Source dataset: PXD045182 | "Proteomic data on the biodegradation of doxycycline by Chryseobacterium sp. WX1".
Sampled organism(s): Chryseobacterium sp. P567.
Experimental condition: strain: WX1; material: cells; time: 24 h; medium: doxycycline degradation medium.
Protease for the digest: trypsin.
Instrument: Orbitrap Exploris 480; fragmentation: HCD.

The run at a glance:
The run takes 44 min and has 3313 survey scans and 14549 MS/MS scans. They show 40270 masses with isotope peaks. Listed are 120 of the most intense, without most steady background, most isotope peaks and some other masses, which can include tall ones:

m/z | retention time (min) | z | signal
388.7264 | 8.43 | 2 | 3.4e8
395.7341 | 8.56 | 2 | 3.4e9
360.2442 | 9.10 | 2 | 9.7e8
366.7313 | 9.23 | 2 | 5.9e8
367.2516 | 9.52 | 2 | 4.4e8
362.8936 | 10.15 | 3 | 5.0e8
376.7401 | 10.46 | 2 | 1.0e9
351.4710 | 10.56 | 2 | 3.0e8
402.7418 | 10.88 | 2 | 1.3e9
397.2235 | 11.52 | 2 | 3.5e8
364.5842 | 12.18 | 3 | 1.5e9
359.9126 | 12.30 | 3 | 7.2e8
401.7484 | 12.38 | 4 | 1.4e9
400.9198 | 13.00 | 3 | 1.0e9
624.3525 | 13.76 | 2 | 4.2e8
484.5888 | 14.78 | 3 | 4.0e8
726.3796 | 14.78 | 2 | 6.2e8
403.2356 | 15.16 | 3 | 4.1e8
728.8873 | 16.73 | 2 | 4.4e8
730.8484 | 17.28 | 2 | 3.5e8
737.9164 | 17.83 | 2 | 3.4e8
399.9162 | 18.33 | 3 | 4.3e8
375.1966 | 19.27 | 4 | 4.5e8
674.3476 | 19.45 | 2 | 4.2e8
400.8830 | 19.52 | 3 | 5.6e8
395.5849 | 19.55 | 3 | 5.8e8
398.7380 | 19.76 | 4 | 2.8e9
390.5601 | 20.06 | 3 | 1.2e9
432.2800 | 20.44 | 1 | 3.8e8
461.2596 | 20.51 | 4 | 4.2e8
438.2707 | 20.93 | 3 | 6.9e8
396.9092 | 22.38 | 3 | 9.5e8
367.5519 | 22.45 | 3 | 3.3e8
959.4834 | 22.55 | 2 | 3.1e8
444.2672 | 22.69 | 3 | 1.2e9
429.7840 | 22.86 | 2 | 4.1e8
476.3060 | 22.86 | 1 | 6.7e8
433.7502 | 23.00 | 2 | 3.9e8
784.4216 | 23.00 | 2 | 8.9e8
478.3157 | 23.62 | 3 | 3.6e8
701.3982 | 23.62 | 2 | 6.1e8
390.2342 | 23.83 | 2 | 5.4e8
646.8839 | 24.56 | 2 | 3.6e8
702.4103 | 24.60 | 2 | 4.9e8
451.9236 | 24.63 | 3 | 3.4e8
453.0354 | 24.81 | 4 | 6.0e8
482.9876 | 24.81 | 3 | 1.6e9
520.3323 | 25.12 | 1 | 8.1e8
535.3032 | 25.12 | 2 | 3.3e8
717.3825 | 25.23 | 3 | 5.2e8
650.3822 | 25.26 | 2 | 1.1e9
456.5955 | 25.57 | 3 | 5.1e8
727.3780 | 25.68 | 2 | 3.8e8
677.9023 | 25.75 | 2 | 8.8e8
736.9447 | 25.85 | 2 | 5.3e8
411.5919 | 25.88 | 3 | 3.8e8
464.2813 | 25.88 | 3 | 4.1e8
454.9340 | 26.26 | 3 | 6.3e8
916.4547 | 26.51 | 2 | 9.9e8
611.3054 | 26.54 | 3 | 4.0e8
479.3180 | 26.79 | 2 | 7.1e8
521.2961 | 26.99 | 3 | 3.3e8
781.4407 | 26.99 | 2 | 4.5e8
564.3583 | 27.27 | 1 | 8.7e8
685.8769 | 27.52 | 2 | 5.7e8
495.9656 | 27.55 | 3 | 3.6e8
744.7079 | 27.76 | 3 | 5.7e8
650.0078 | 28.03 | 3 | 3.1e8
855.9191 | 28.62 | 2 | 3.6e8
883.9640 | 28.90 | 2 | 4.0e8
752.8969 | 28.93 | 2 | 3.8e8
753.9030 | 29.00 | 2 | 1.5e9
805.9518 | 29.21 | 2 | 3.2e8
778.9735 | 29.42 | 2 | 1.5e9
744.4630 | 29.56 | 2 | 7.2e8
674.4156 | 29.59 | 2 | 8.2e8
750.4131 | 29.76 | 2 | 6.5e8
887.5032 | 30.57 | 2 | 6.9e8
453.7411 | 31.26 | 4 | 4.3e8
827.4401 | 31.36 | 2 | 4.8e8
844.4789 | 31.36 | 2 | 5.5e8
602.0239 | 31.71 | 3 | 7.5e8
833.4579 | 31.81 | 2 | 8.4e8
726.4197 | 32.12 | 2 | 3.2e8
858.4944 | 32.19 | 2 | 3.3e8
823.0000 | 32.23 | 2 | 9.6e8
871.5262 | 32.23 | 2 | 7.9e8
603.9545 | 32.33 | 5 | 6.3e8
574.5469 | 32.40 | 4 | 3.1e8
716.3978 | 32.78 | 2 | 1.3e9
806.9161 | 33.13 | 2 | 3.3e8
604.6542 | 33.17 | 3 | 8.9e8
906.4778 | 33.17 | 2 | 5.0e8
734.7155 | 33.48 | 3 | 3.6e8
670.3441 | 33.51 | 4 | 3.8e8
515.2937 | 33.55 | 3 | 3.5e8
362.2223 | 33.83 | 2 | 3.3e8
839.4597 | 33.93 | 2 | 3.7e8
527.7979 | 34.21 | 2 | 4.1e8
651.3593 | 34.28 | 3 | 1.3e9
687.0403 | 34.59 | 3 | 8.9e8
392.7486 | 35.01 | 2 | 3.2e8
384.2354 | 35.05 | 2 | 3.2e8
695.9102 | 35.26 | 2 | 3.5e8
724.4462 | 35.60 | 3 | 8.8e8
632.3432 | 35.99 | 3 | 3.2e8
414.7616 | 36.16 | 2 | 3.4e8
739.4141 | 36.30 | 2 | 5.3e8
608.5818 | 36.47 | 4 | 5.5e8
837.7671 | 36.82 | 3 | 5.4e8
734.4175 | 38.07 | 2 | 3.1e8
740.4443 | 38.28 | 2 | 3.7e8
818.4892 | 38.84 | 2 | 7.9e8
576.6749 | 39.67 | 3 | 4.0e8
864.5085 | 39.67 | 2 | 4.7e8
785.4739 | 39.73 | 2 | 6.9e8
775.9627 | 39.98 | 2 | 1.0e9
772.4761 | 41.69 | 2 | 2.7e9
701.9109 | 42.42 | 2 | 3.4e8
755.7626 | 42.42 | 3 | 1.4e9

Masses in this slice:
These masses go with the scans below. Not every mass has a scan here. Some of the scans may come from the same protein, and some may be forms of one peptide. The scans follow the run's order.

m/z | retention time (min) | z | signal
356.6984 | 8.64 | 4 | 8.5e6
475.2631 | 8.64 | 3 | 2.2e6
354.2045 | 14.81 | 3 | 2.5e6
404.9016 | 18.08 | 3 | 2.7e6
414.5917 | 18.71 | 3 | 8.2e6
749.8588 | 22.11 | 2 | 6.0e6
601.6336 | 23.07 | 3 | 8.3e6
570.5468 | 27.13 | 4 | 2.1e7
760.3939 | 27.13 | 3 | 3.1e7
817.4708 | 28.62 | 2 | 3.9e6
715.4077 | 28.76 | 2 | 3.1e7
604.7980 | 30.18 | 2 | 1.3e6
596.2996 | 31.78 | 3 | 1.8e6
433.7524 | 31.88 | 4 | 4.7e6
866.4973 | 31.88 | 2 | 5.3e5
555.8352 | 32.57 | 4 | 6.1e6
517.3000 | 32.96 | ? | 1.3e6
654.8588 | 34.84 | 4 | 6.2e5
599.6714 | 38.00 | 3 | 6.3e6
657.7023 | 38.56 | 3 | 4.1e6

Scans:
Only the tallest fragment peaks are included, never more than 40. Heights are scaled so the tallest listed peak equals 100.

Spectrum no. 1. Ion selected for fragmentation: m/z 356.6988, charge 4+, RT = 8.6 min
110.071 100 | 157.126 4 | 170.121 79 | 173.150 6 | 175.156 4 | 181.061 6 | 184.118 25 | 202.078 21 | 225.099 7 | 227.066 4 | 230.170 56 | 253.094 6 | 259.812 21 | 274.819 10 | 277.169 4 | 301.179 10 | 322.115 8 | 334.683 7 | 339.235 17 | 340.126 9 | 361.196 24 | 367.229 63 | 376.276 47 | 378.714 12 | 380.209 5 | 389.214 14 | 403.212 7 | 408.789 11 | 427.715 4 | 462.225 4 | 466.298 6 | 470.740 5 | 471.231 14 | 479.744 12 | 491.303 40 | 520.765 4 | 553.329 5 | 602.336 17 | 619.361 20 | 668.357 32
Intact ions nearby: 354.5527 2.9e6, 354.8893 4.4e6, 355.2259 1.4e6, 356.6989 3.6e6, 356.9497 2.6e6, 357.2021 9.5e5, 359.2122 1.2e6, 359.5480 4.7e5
Top candidate: [TMT6plex]-HVSDHQDK[TMT6plex] - almost certain
Source protein: Glucose-6-phosphate isomerase (pgi, A0A411DP30, Chryseobacterium indologenes)
Ions assigned: 110.071 (H immonium) | 184.118 (b1 2+) | 225.099 (int(DH-CO)) | 230.170 (tag ion) | 253.094 (int(DH)) | 277.169 (b3 2+) | 301.179 (y3-H2O 2+) | 322.115 (int(SDH-H2O)) | 334.683 (b4 2+) | 339.235 (a1) | 340.126 (int(SDH)) | 367.229 (b1) | 376.276 (y1) | 378.714 (y4 2+) | 403.212 (b5 2+) | 427.715 (y5-NH3 2+) | 466.298 (b2) | 470.740 (y6-H2O 2+) | 471.231 (y6-NH3 2+) | 479.744 (y6 2+) | 491.303 (y2) | 520.765 (y7-NH3 2+) | 553.329 (b3) | 602.336 (y3-NH3) | 619.361 (y3) | 668.357 (b4)

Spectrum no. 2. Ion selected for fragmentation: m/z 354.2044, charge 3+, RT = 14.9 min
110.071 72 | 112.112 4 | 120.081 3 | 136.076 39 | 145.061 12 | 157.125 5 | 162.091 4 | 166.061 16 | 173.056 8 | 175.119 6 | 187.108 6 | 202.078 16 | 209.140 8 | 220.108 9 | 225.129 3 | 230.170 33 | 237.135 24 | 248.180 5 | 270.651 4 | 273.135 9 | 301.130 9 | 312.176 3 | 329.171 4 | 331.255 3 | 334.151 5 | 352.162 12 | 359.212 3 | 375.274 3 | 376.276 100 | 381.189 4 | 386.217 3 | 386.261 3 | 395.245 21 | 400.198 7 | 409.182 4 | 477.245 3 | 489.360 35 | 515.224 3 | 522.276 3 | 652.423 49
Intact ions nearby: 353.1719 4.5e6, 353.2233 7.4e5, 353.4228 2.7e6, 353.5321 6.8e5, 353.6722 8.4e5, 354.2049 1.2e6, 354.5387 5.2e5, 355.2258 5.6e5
Top candidate: GDVHYIK[TMT6plex] - almost certain
Source protein: Gamma carbonic anhydrase family protein (EG352_11335, A0A1Z3W4E7, Chryseobacterium indologenes)
Ions assigned: 110.071 (H immonium) | 136.076 (Y immonium) | 145.061 (a2) | 173.056 (b2) | 209.140 (int(VH-CO)) | 230.170 (tag ion) | 237.135 (int(VH)) | 273.135 (int(HY-CO)) | 301.130 (int(HY)) | 352.162 (int(DVH)) | 376.276 (y1) | 381.189 (a4) | 395.245 (y4 2+) | 400.198 (int(VHY)) | 409.182 (b4) | 489.360 (y2) | 515.224 (int(DVHY)) | 652.423 (y3)

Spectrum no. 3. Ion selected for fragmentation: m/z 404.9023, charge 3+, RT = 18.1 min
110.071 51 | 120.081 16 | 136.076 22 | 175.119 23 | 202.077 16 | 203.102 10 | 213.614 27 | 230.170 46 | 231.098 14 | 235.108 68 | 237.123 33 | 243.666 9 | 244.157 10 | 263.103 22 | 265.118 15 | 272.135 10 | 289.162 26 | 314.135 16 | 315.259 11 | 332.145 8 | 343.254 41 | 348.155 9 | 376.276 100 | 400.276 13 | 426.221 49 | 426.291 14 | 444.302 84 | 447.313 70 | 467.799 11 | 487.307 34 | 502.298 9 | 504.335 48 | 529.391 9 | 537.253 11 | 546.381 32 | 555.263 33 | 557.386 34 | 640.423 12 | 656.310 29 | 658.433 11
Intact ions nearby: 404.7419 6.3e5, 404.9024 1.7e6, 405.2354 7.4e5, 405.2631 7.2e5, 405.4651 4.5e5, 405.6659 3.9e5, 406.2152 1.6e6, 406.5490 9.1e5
Top candidate: [TMT6plex]-LTLTEHNR - almost certain
Source protein: DNA mismatch repair protein MutS (EU348_03770, A0A411DIY9, Chryseobacterium indologenes)
Ions assigned: 110.071 (H immonium) | 175.119 (y1) | 203.102 (int(TE-CO)) | 213.614 (y3 2+) | 230.170 (tag ion) | 231.098 (int(TE)) | 272.135 (y2-NH3) | 289.162 (y2) | 315.259 (a1) | 343.254 (b1) | 426.221 (y3) | 426.291 (b2-H2O) | 444.302 (b2) | 529.391 (a3) | 537.253 (y4-H2O) | 555.263 (y4) | 557.386 (b3) | 640.423 (b4-H2O) | 656.310 (y5) | 658.433 (b4)

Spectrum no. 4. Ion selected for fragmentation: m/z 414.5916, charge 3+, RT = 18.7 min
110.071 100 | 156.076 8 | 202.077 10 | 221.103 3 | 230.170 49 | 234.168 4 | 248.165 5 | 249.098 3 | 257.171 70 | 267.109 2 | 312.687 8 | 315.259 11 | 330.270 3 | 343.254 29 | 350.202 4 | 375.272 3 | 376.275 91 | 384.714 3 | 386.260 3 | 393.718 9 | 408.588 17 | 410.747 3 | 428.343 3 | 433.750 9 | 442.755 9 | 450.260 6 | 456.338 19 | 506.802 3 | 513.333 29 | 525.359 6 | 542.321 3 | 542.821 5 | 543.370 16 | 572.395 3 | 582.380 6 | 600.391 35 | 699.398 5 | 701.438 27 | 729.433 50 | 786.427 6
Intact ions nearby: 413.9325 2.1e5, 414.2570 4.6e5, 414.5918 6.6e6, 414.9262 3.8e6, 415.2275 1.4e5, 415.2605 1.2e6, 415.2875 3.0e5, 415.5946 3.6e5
Top candidate: [TMT6plex]-IISGEHK[TMT6plex] - almost certain
Source protein: Glucose-6-phosphate isomerase (pgi, A0A411DP30, Chryseobacterium indologenes)
Ions assigned: 110.071 (H immonium) | 230.170 (tag ion) | 249.098 (int(EH-H2O)) | 257.171 (y2 2+) | 267.109 (int(EH)) | 312.687 (y3-H2O 2+) | 315.259 (a1) | 343.254 (b1) | 350.202 (y4 2+) | 376.275 (y1) | 384.714 (y5-H2O 2+) | 393.718 (y5 2+) | 408.588 (precursor-H2O 3+) | 428.343 (a2) | 433.750 (b6 2+) | 450.260 (y6 2+) | 456.338 (b2) | 513.333 (y2) | 525.359 (b3-H2O) | 543.370 (b3) | 572.395 (a4) | 582.380 (b4-H2O) | 600.391 (b4) | 699.398 (y4) | 701.438 (a5) | 729.433 (b5) | 786.427 (y5)

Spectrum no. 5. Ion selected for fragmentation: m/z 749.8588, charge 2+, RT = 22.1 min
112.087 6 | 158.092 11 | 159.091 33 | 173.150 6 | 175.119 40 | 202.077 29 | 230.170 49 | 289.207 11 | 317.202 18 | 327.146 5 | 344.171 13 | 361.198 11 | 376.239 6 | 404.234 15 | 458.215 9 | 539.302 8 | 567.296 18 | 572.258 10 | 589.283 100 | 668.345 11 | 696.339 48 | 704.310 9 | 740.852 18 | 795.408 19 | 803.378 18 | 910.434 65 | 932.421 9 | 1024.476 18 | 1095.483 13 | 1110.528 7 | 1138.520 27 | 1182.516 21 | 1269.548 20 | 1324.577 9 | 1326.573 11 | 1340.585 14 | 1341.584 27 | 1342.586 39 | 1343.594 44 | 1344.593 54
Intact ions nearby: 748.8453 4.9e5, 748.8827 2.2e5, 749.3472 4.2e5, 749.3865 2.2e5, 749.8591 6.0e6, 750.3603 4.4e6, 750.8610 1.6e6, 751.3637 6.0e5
Top candidate: [TMT6plex]-SSYEVN[Deamidated]NNWR - almost certain
Source protein: TonB-dependent receptor (EU348_19675, A0A411DSE0, Chryseobacterium indologenes)
Ions assigned: 112.087 (R-NH3 immonium) | 158.092 (y1-NH3) | 159.091 (W immonium) | 175.119 (y1) | 230.170 (tag ion) | 289.207 (a1) | 317.202 (b1) | 344.171 (y2-NH3) | 361.198 (y2) | 376.239 (a2) | 404.234 (b2) | 458.215 (y3-NH3) | 539.302 (a3) | 567.296 (b3) | 572.258 (y4-NH3) | 589.283 (y4) | 668.345 (a4) | 696.339 (b4) | 704.310 (y5) | 740.852 (precursor-H2O 2+) | 795.408 (b5) | 803.378 (y6) | 910.434 (b6) | 932.421 (y7) | 1024.476 (b7) | 1095.483 (y8) | 1110.528 (a8) | 1138.520 (b8) | 1182.516 (y9)

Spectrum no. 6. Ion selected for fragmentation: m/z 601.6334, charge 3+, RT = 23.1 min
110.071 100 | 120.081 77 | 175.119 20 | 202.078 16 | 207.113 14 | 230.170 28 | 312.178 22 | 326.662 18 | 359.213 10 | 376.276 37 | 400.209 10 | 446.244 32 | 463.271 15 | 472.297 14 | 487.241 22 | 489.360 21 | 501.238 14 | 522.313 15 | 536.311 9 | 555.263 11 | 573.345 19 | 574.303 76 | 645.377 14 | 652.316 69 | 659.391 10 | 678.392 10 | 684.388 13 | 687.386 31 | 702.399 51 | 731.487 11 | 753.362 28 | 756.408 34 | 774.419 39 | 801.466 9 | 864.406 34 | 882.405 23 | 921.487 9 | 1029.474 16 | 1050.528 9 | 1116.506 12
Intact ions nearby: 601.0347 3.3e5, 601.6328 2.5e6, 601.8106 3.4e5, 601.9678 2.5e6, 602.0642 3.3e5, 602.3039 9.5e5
Top candidate: unidentified

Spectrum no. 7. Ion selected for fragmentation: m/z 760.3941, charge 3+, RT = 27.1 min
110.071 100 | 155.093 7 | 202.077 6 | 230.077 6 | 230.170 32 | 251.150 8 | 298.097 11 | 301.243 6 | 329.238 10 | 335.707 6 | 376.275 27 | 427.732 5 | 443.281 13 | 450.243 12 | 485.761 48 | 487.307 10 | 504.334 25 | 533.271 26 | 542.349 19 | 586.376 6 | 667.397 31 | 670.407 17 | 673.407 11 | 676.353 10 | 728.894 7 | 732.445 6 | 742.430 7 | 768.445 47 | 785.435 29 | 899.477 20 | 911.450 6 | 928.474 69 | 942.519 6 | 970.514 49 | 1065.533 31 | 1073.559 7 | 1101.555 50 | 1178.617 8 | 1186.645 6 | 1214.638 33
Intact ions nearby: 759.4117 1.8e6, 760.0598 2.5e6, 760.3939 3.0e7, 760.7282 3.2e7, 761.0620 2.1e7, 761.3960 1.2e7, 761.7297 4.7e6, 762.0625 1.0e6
Top candidate: [TMT6plex]-VNVQDNAMLHC[Carbamidomethyl]TYQK[TMT6plex] - almost certain
Source protein: Gamma carbonic anhydrase family protein (EG352_11335, A0A1Z3W4E7, Chryseobacterium indologenes)
Ions assigned: 110.071 (H immonium) | 230.077 (int(DN)) | 230.170 (tag ion) | 251.150 (int(LH)) | 298.097 (int(HC[Carbamidomethyl])) | 301.243 (a1) | 329.238 (b1) | 376.275 (y1) | 443.281 (b2) | 487.307 (y2-NH3) | 504.334 (y2) | 533.271 (y6 2+) | 542.349 (b3) | 667.397 (y3) | 670.407 (b4) | 676.353 (b10 2+) | 768.445 (y4) | 785.435 (b5) | 899.477 (b6) | 911.450 (y5-NH3) | 928.474 (y5) | 942.519 (a7) | 970.514 (b7) | 1065.533 (y6) | 1073.559 (a8) | 1101.555 (b8) | 1178.617 (y7) | 1186.645 (a9) | 1214.638 (b9)

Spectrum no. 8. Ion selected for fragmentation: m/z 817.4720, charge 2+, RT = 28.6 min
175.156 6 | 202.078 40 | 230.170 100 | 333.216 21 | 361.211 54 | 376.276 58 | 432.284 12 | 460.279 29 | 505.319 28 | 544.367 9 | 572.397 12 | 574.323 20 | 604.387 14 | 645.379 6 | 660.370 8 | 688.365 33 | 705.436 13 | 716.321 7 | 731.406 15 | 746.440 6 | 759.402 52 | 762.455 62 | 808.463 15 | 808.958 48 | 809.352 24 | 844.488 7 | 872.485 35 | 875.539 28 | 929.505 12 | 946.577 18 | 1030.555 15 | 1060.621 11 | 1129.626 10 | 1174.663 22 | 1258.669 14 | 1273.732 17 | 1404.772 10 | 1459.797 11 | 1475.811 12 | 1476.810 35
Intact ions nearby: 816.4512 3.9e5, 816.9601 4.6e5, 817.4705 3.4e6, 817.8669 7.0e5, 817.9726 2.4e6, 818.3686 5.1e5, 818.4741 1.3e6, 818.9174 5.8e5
Top candidate: [TMT6plex]-MVNNAIGTVEK[TMT6plex] - almost certain
Source protein: CusA/CzcA family heavy metal efflux RND transporter (EG352_07705, A0AAD0YVE4, Chryseobacterium indologenes)
Ions assigned: 230.170 (tag ion) | 333.216 (a1) | 361.211 (b1) | 376.276 (y1) | 432.284 (a2) | 460.279 (b2) | 505.319 (y2) | 574.323 (b3) | 604.387 (y3) | 660.370 (a4) | 688.365 (b4) | 705.436 (y4) | 731.406 (a5) | 759.402 (b5) | 762.455 (y5) | 808.463 (precursor-H2O 2+) | 808.958 (precursor-NH3 2+) | 844.488 (a6) | 872.485 (b6) | 875.539 (y6) | 929.505 (b7) | 946.577 (y7) | 1030.555 (b8) | 1060.621 (y8) | 1129.626 (b9) | 1174.663 (y9) | 1258.669 (b10) | 1273.732 (y10)

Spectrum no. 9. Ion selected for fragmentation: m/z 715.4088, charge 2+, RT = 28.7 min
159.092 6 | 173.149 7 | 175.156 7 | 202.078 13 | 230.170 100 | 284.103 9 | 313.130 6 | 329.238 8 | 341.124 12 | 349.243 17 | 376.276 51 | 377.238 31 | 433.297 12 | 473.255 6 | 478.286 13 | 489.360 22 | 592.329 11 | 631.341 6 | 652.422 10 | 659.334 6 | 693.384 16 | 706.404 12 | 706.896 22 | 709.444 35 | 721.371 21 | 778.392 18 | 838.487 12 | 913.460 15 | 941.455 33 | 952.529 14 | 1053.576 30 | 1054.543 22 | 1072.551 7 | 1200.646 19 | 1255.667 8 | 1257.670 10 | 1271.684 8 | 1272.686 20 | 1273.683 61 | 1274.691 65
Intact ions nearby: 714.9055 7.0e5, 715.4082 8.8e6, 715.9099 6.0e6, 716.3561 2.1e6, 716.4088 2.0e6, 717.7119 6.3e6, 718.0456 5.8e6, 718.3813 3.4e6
Top candidate: [TMT6plex]-VLYNYDGK[TMT6plex] - less likely
Source protein: 6-carboxy-5,6,7,8-tetrahydropterin synthase (EG352_10965, A0A5R9PNX5, Chryseobacterium indologenes), if the peptide is right
Ions assigned: 230.170 (tag ion) | 329.238 (b1) | 376.276 (y1) | 433.297 (y2) | 693.384 (y4-H2O) | 706.404 (precursor-H2O 2+) | 706.896 (precursor-NH3 2+) | 1054.543 (b7)

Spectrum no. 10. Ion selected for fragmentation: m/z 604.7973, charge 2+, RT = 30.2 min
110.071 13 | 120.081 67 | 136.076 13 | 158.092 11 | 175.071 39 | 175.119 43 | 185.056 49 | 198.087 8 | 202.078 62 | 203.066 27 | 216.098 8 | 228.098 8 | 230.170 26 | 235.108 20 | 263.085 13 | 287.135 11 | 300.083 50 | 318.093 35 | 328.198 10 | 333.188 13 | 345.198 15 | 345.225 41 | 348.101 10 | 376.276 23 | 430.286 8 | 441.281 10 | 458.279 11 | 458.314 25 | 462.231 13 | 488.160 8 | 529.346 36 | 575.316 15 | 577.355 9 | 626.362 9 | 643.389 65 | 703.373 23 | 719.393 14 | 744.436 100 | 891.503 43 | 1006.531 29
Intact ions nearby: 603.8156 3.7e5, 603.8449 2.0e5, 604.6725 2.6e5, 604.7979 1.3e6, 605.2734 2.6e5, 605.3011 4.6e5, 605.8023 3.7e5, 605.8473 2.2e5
Top candidate: DSDFTNALGLR - almost certain
Source protein: TonB-dependent receptor (EU348_19675, A0A411DSE0, Chryseobacterium indologenes)
Ions assigned: 120.081 (F immonium) | 158.092 (y1-NH3) | 175.071 (a2) | 175.119 (y1) | 185.056 (b2-H2O) | 198.087 (int(TN-H2O)) | 203.066 (b2) | 216.098 (int(TN)) | 287.135 (int(TNA)) | 300.083 (b3-H2O) | 318.093 (b3) | 328.198 (y3-NH3) | 345.225 (y3) | 441.281 (y4-NH3) | 529.346 (y5) | 626.362 (y6-NH3) | 643.389 (y6) | 744.436 (y7) | 891.503 (y8) | 1006.531 (y9)

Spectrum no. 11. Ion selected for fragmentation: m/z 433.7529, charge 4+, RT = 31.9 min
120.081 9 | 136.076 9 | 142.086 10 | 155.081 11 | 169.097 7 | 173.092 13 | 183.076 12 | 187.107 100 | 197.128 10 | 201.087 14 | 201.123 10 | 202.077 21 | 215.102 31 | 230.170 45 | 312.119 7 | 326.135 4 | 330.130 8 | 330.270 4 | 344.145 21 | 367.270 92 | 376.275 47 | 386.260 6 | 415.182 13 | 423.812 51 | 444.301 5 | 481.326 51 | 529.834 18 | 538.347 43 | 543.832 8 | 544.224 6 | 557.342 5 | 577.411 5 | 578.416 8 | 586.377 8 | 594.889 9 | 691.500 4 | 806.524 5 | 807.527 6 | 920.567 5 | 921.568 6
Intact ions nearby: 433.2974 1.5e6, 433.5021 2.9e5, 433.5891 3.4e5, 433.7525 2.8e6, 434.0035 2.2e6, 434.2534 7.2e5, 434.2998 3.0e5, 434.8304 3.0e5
Top candidate: DVEAELNDLK[TMT6plex]K[TMT6plex] - almost certain
Source protein: YtxH domain-containing protein (EU348_22025, A0A411DTI9, Chryseobacterium indologenes)
Ions assigned: 173.092 (int(EA-CO)) | 183.076 (int(EA-H2O)) | 187.107 (a2) | 201.087 (int(EA)) | 215.102 (b2) | 230.170 (tag ion) | 312.119 (int(EAE-H2O)) | 326.135 (b3-H2O) | 330.130 (int(EAE)) | 344.145 (b3) | 367.270 (y2 2+) | 376.275 (y1) | 415.182 (b4) | 423.812 (y3 2+) | 481.326 (y4 2+) | 529.834 (y5-NH3 2+) | 538.347 (y5 2+) | 544.224 (b5) | 586.377 (y6-NH3 2+) | 594.889 (y6 2+)

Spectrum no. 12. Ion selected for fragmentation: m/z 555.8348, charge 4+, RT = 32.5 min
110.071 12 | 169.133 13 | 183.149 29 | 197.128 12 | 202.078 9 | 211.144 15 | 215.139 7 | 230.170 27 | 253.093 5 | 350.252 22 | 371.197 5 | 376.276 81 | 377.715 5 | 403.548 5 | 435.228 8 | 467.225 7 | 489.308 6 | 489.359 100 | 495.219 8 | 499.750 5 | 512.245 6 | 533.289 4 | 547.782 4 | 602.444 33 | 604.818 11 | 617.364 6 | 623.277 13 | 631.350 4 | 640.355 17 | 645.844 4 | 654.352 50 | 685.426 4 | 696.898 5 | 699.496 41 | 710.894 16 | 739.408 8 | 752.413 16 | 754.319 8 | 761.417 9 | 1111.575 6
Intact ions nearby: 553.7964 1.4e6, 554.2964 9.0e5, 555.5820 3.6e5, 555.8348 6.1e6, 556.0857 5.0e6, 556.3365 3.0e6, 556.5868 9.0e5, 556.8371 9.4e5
Top candidate: LEDHQMK[TMT6plex]PVITPLIK[TMT6plex] - almost certain
Source protein: M20/M25/M40 family metallo-hydrolase (EU348_15165, A0A411DQ07, Chryseobacterium indologenes)
Ions assigned: 110.071 (H immonium) | 169.133 (int(PV-CO)) | 183.149 (int(PL-CO)) | 197.128 (int(PV)) | 211.144 (int(PL)) | 215.139 (a2) | 230.170 (tag ion) | 253.093 (int(DH)) | 350.252 (y4 2+) | 371.197 (b7 3+) | 376.276 (y1) | 403.548 (b8 3+) | 467.225 (a4) | 489.308 (int(MK[TMT6plex])) | 489.359 (y2) | 495.219 (b4) | 547.782 (b7-NH3 2+) | 602.444 (y3) | 604.818 (b8 2+) | 617.364 (int(QMK[TMT6plex])) | 623.277 (b5) | 645.844 (b9-NH3 2+) | 654.352 (b9 2+) | 685.426 (int(MK[TMT6plex]PV)) | 699.496 (y4) | 710.894 (b10 2+) | 752.413 (b11-H2O 2+) | 754.319 (b6) | 761.417 (b11 2+) | 1111.575 (b7)

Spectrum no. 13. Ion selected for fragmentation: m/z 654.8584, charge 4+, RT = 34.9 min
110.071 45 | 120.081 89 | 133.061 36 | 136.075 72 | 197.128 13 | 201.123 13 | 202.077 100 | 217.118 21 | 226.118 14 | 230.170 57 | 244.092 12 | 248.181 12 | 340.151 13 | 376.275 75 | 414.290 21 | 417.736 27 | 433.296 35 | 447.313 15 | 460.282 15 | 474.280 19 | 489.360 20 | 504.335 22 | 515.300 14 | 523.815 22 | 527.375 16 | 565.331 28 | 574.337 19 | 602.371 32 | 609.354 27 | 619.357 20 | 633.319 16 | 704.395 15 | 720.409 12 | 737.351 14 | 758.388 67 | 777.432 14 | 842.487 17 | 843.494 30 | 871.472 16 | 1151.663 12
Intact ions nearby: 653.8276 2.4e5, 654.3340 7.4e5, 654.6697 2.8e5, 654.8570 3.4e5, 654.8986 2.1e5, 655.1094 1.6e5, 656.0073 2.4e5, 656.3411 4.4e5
Top candidate: [TMT6plex]-EIHPGAIVTPYLTM[Oxidation]AGTDAGK[TMT6plex] - almost certain
Source protein: M20/M25/M40 family metallo-hydrolase (EU348_15165, A0A411DQ07, Chryseobacterium indologenes)
Ions assigned: 110.071 (H immonium) | 136.075 (Y immonium) | 226.118 (int(PGA)) | 230.170 (tag ion) | 244.092 (int(DAG)) | 376.275 (y1) | 417.736 (b6 2+) | 433.296 (y2) | 474.280 (b7 2+) | 504.335 (y3) | 523.815 (b8 2+) | 565.331 (b9-H2O 2+) | 574.337 (b9 2+) | 609.354 (b3) | 619.357 (y4) | 704.395 (b11 2+) | 720.409 (y5) | 777.432 (y6)

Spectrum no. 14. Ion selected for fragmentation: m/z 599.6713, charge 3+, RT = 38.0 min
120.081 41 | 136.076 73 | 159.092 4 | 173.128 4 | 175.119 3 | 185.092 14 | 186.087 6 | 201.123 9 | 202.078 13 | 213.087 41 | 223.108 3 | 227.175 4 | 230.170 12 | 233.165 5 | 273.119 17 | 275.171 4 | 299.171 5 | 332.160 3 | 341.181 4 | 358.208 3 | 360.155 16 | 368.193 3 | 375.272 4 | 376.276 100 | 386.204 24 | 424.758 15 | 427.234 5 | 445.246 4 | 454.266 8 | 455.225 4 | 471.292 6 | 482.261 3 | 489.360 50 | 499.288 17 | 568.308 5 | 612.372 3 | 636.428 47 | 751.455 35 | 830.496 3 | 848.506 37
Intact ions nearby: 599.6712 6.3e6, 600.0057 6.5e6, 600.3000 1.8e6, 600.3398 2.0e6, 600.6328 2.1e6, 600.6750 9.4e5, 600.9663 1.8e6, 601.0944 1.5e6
Top candidate: ISGQLLSSYPDFIK[TMT6plex] - almost certain
Source protein: Aspartate ammonia-lyase (aspA, A0A411DQZ0, Chryseobacterium indologenes)
Ions assigned: 120.081 (F immonium) | 136.076 (Y immonium) | 173.128 (a2) | 185.092 (int(PD-CO)) | 186.087 (int(GQ)) | 201.123 (b2) | 213.087 (int(PD)) | 227.175 (int(LL)) | 230.170 (tag ion) | 273.119 (int(SGQ)) | 299.171 (int(GQL)) | 358.208 (a4) | 360.155 (int(PDF)) | 368.193 (b4-H2O) | 376.276 (y1) | 386.204 (b4) | 424.758 (y5 2+) | 471.292 (a5) | 482.261 (b5-NH3) | 489.360 (y2) | 499.288 (b5) | 612.372 (b6) | 636.428 (y3) | 751.455 (y4) | 830.496 (y5-H2O) | 848.506 (y5)

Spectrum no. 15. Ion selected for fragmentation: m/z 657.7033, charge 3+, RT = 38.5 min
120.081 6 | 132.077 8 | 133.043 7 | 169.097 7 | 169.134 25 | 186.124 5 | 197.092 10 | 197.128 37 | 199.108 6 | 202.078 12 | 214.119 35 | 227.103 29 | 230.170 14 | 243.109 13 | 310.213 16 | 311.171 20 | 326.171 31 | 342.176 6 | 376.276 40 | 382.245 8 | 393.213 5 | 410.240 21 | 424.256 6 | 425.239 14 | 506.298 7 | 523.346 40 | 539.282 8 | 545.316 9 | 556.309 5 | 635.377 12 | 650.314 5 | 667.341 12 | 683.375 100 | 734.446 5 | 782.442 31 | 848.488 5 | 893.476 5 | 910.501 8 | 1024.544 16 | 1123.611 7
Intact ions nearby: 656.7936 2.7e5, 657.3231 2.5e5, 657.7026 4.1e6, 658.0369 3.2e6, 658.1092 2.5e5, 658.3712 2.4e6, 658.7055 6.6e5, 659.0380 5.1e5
Top candidate: VNPVIPEVVNQVC[Carbamidomethyl]FK[TMT6plex] - almost certain
Source protein: Aspartate ammonia-lyase (aspA, A0A411DQZ0, Chryseobacterium indologenes)
Ions assigned: 120.081 (F immonium) | 133.043 (C(cam) immonium) | 169.134 (int(PV-CO)) | 186.124 (a2) | 197.092 (b2-NH3) | 197.128 (int(PV)) | 199.108 (int(PE-CO)) | 214.119 (b2) | 227.103 (int(PE)) | 230.170 (tag ion) | 243.109 (int(NQ)) | 310.213 (int(PVI)) | 311.171 (b3) | 326.171 (int(PEV)) | 342.176 (int(VNQ)) | 376.276 (y1) | 382.245 (a4) | 393.213 (b4-NH3) | 410.240 (b4) | 424.256 (int(NPVI)) | 425.239 (int(PEVV)) | 506.298 (b5-NH3) | 523.346 (y2) | 539.282 (int(PEVVN)) | 635.377 (int(PVIPEV)) | 667.341 (int(PEVVNQ)) | 683.375 (y3) | 782.442 (y4) | 848.488 (b8) | 893.476 (y5-NH3) | 910.501 (y5) | 1024.544 (y6) | 1123.611 (y7)

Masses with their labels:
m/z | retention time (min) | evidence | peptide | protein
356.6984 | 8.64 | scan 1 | [TMT6plex]-HVSDHQDK[TMT6plex] | pgi
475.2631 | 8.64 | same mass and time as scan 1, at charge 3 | [TMT6plex]-HVSDHQDK[TMT6plex] | pgi
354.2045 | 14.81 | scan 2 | GDVHYIK[TMT6plex] | Gamma carbonic anhydrase family protein (A0A1Z3W4E7)
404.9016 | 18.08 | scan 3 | [TMT6plex]-LTLTEHNR | DNA mismatch repair protein MutS (A0A411DIY9)
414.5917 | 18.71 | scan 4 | [TMT6plex]-IISGEHK[TMT6plex] | pgi
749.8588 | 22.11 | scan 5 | [TMT6plex]-SSYEVN[Deamidated]NNWR | TonB-dependent receptor (A0A411DSE0)
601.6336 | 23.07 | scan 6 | unknown | -
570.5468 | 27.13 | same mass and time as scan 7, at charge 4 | [TMT6plex]-VNVQDNAMLHC[Carbamidomethyl]TYQK[TMT6plex] | Gamma carbonic anhydrase family protein (A0A1Z3W4E7)
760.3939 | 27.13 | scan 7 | [TMT6plex]-VNVQDNAMLHC[Carbamidomethyl]TYQK[TMT6plex] | Gamma carbonic anhydrase family protein (A0A1Z3W4E7)
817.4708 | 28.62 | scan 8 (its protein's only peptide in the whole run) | [TMT6plex]-MVNNAIGTVEK[TMT6plex] | CusA/CzcA family heavy metal efflux RND transporter (A0AAD0YVE4) (rests on one peptide)
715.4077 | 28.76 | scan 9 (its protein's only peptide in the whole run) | [TMT6plex]-VLYNYDGK[TMT6plex] (only a guess) | 6-carboxy-5,6,7,8-tetrahydropterin synthase (A0A5R9PNX5), if the peptide is right (rests on one peptide)
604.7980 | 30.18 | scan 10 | DSDFTNALGLR | TonB-dependent receptor (A0A411DSE0)
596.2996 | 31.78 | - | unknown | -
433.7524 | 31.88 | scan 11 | DVEAELNDLK[TMT6plex]K[TMT6plex] | YtxH domain-containing protein (A0A411DTI9)
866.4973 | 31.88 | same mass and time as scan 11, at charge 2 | DVEAELNDLK[TMT6plex]K[TMT6plex] | YtxH domain-containing protein (A0A411DTI9)
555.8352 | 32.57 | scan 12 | LEDHQMK[TMT6plex]PVITPLIK[TMT6plex] | M20/M25/M40 family metallo-hydrolase (A0A411DQ07)
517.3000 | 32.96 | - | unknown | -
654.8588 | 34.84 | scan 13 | [TMT6plex]-EIHPGAIVTPYLTM[Oxidation]AGTDAGK[TMT6plex] | M20/M25/M40 family metallo-hydrolase (A0A411DQ07)
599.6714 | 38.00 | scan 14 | ISGQLLSSYPDFIK[TMT6plex] | aspA
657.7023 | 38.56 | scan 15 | VNPVIPEVVNQVC[Carbamidomethyl]FK[TMT6plex] | aspA

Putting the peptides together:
- Scans 1 and 4: 2 peptides of Glucose-6-phosphate isomerase (pgi, A0A411DP30, Chryseobacterium indologenes). These scans cover residues 133-139 and 410-417 of its 546 residues.
- Scans 2 and 7: 2 peptides of Gamma carbonic anhydrase family protein (EG352_11335, A0A1Z3W4E7, Chryseobacterium indologenes). These scans cover residues 46-52 and 57-71 of its 178 residues.
- Scans 5 and 10: 2 peptides of TonB-dependent receptor (EU348_19675, A0A411DSE0, Chryseobacterium indologenes). These scans cover residues 652-661 and 685-695 of its 704 residues.
- Scans 12 and 13: 2 peptides of M20/M25/M40 family metallo-hydrolase (EU348_15165, A0A411DQ07, Chryseobacterium indologenes). These scans cover residues 299-313 and 438-458 of its 510 residues.
- Scans 14 and 15: 2 peptides of Aspartate ammonia-lyase (aspA, A0A411DQZ0, Chryseobacterium indologenes). These scans cover residues 35-48 and 326-340 of its 466 residues.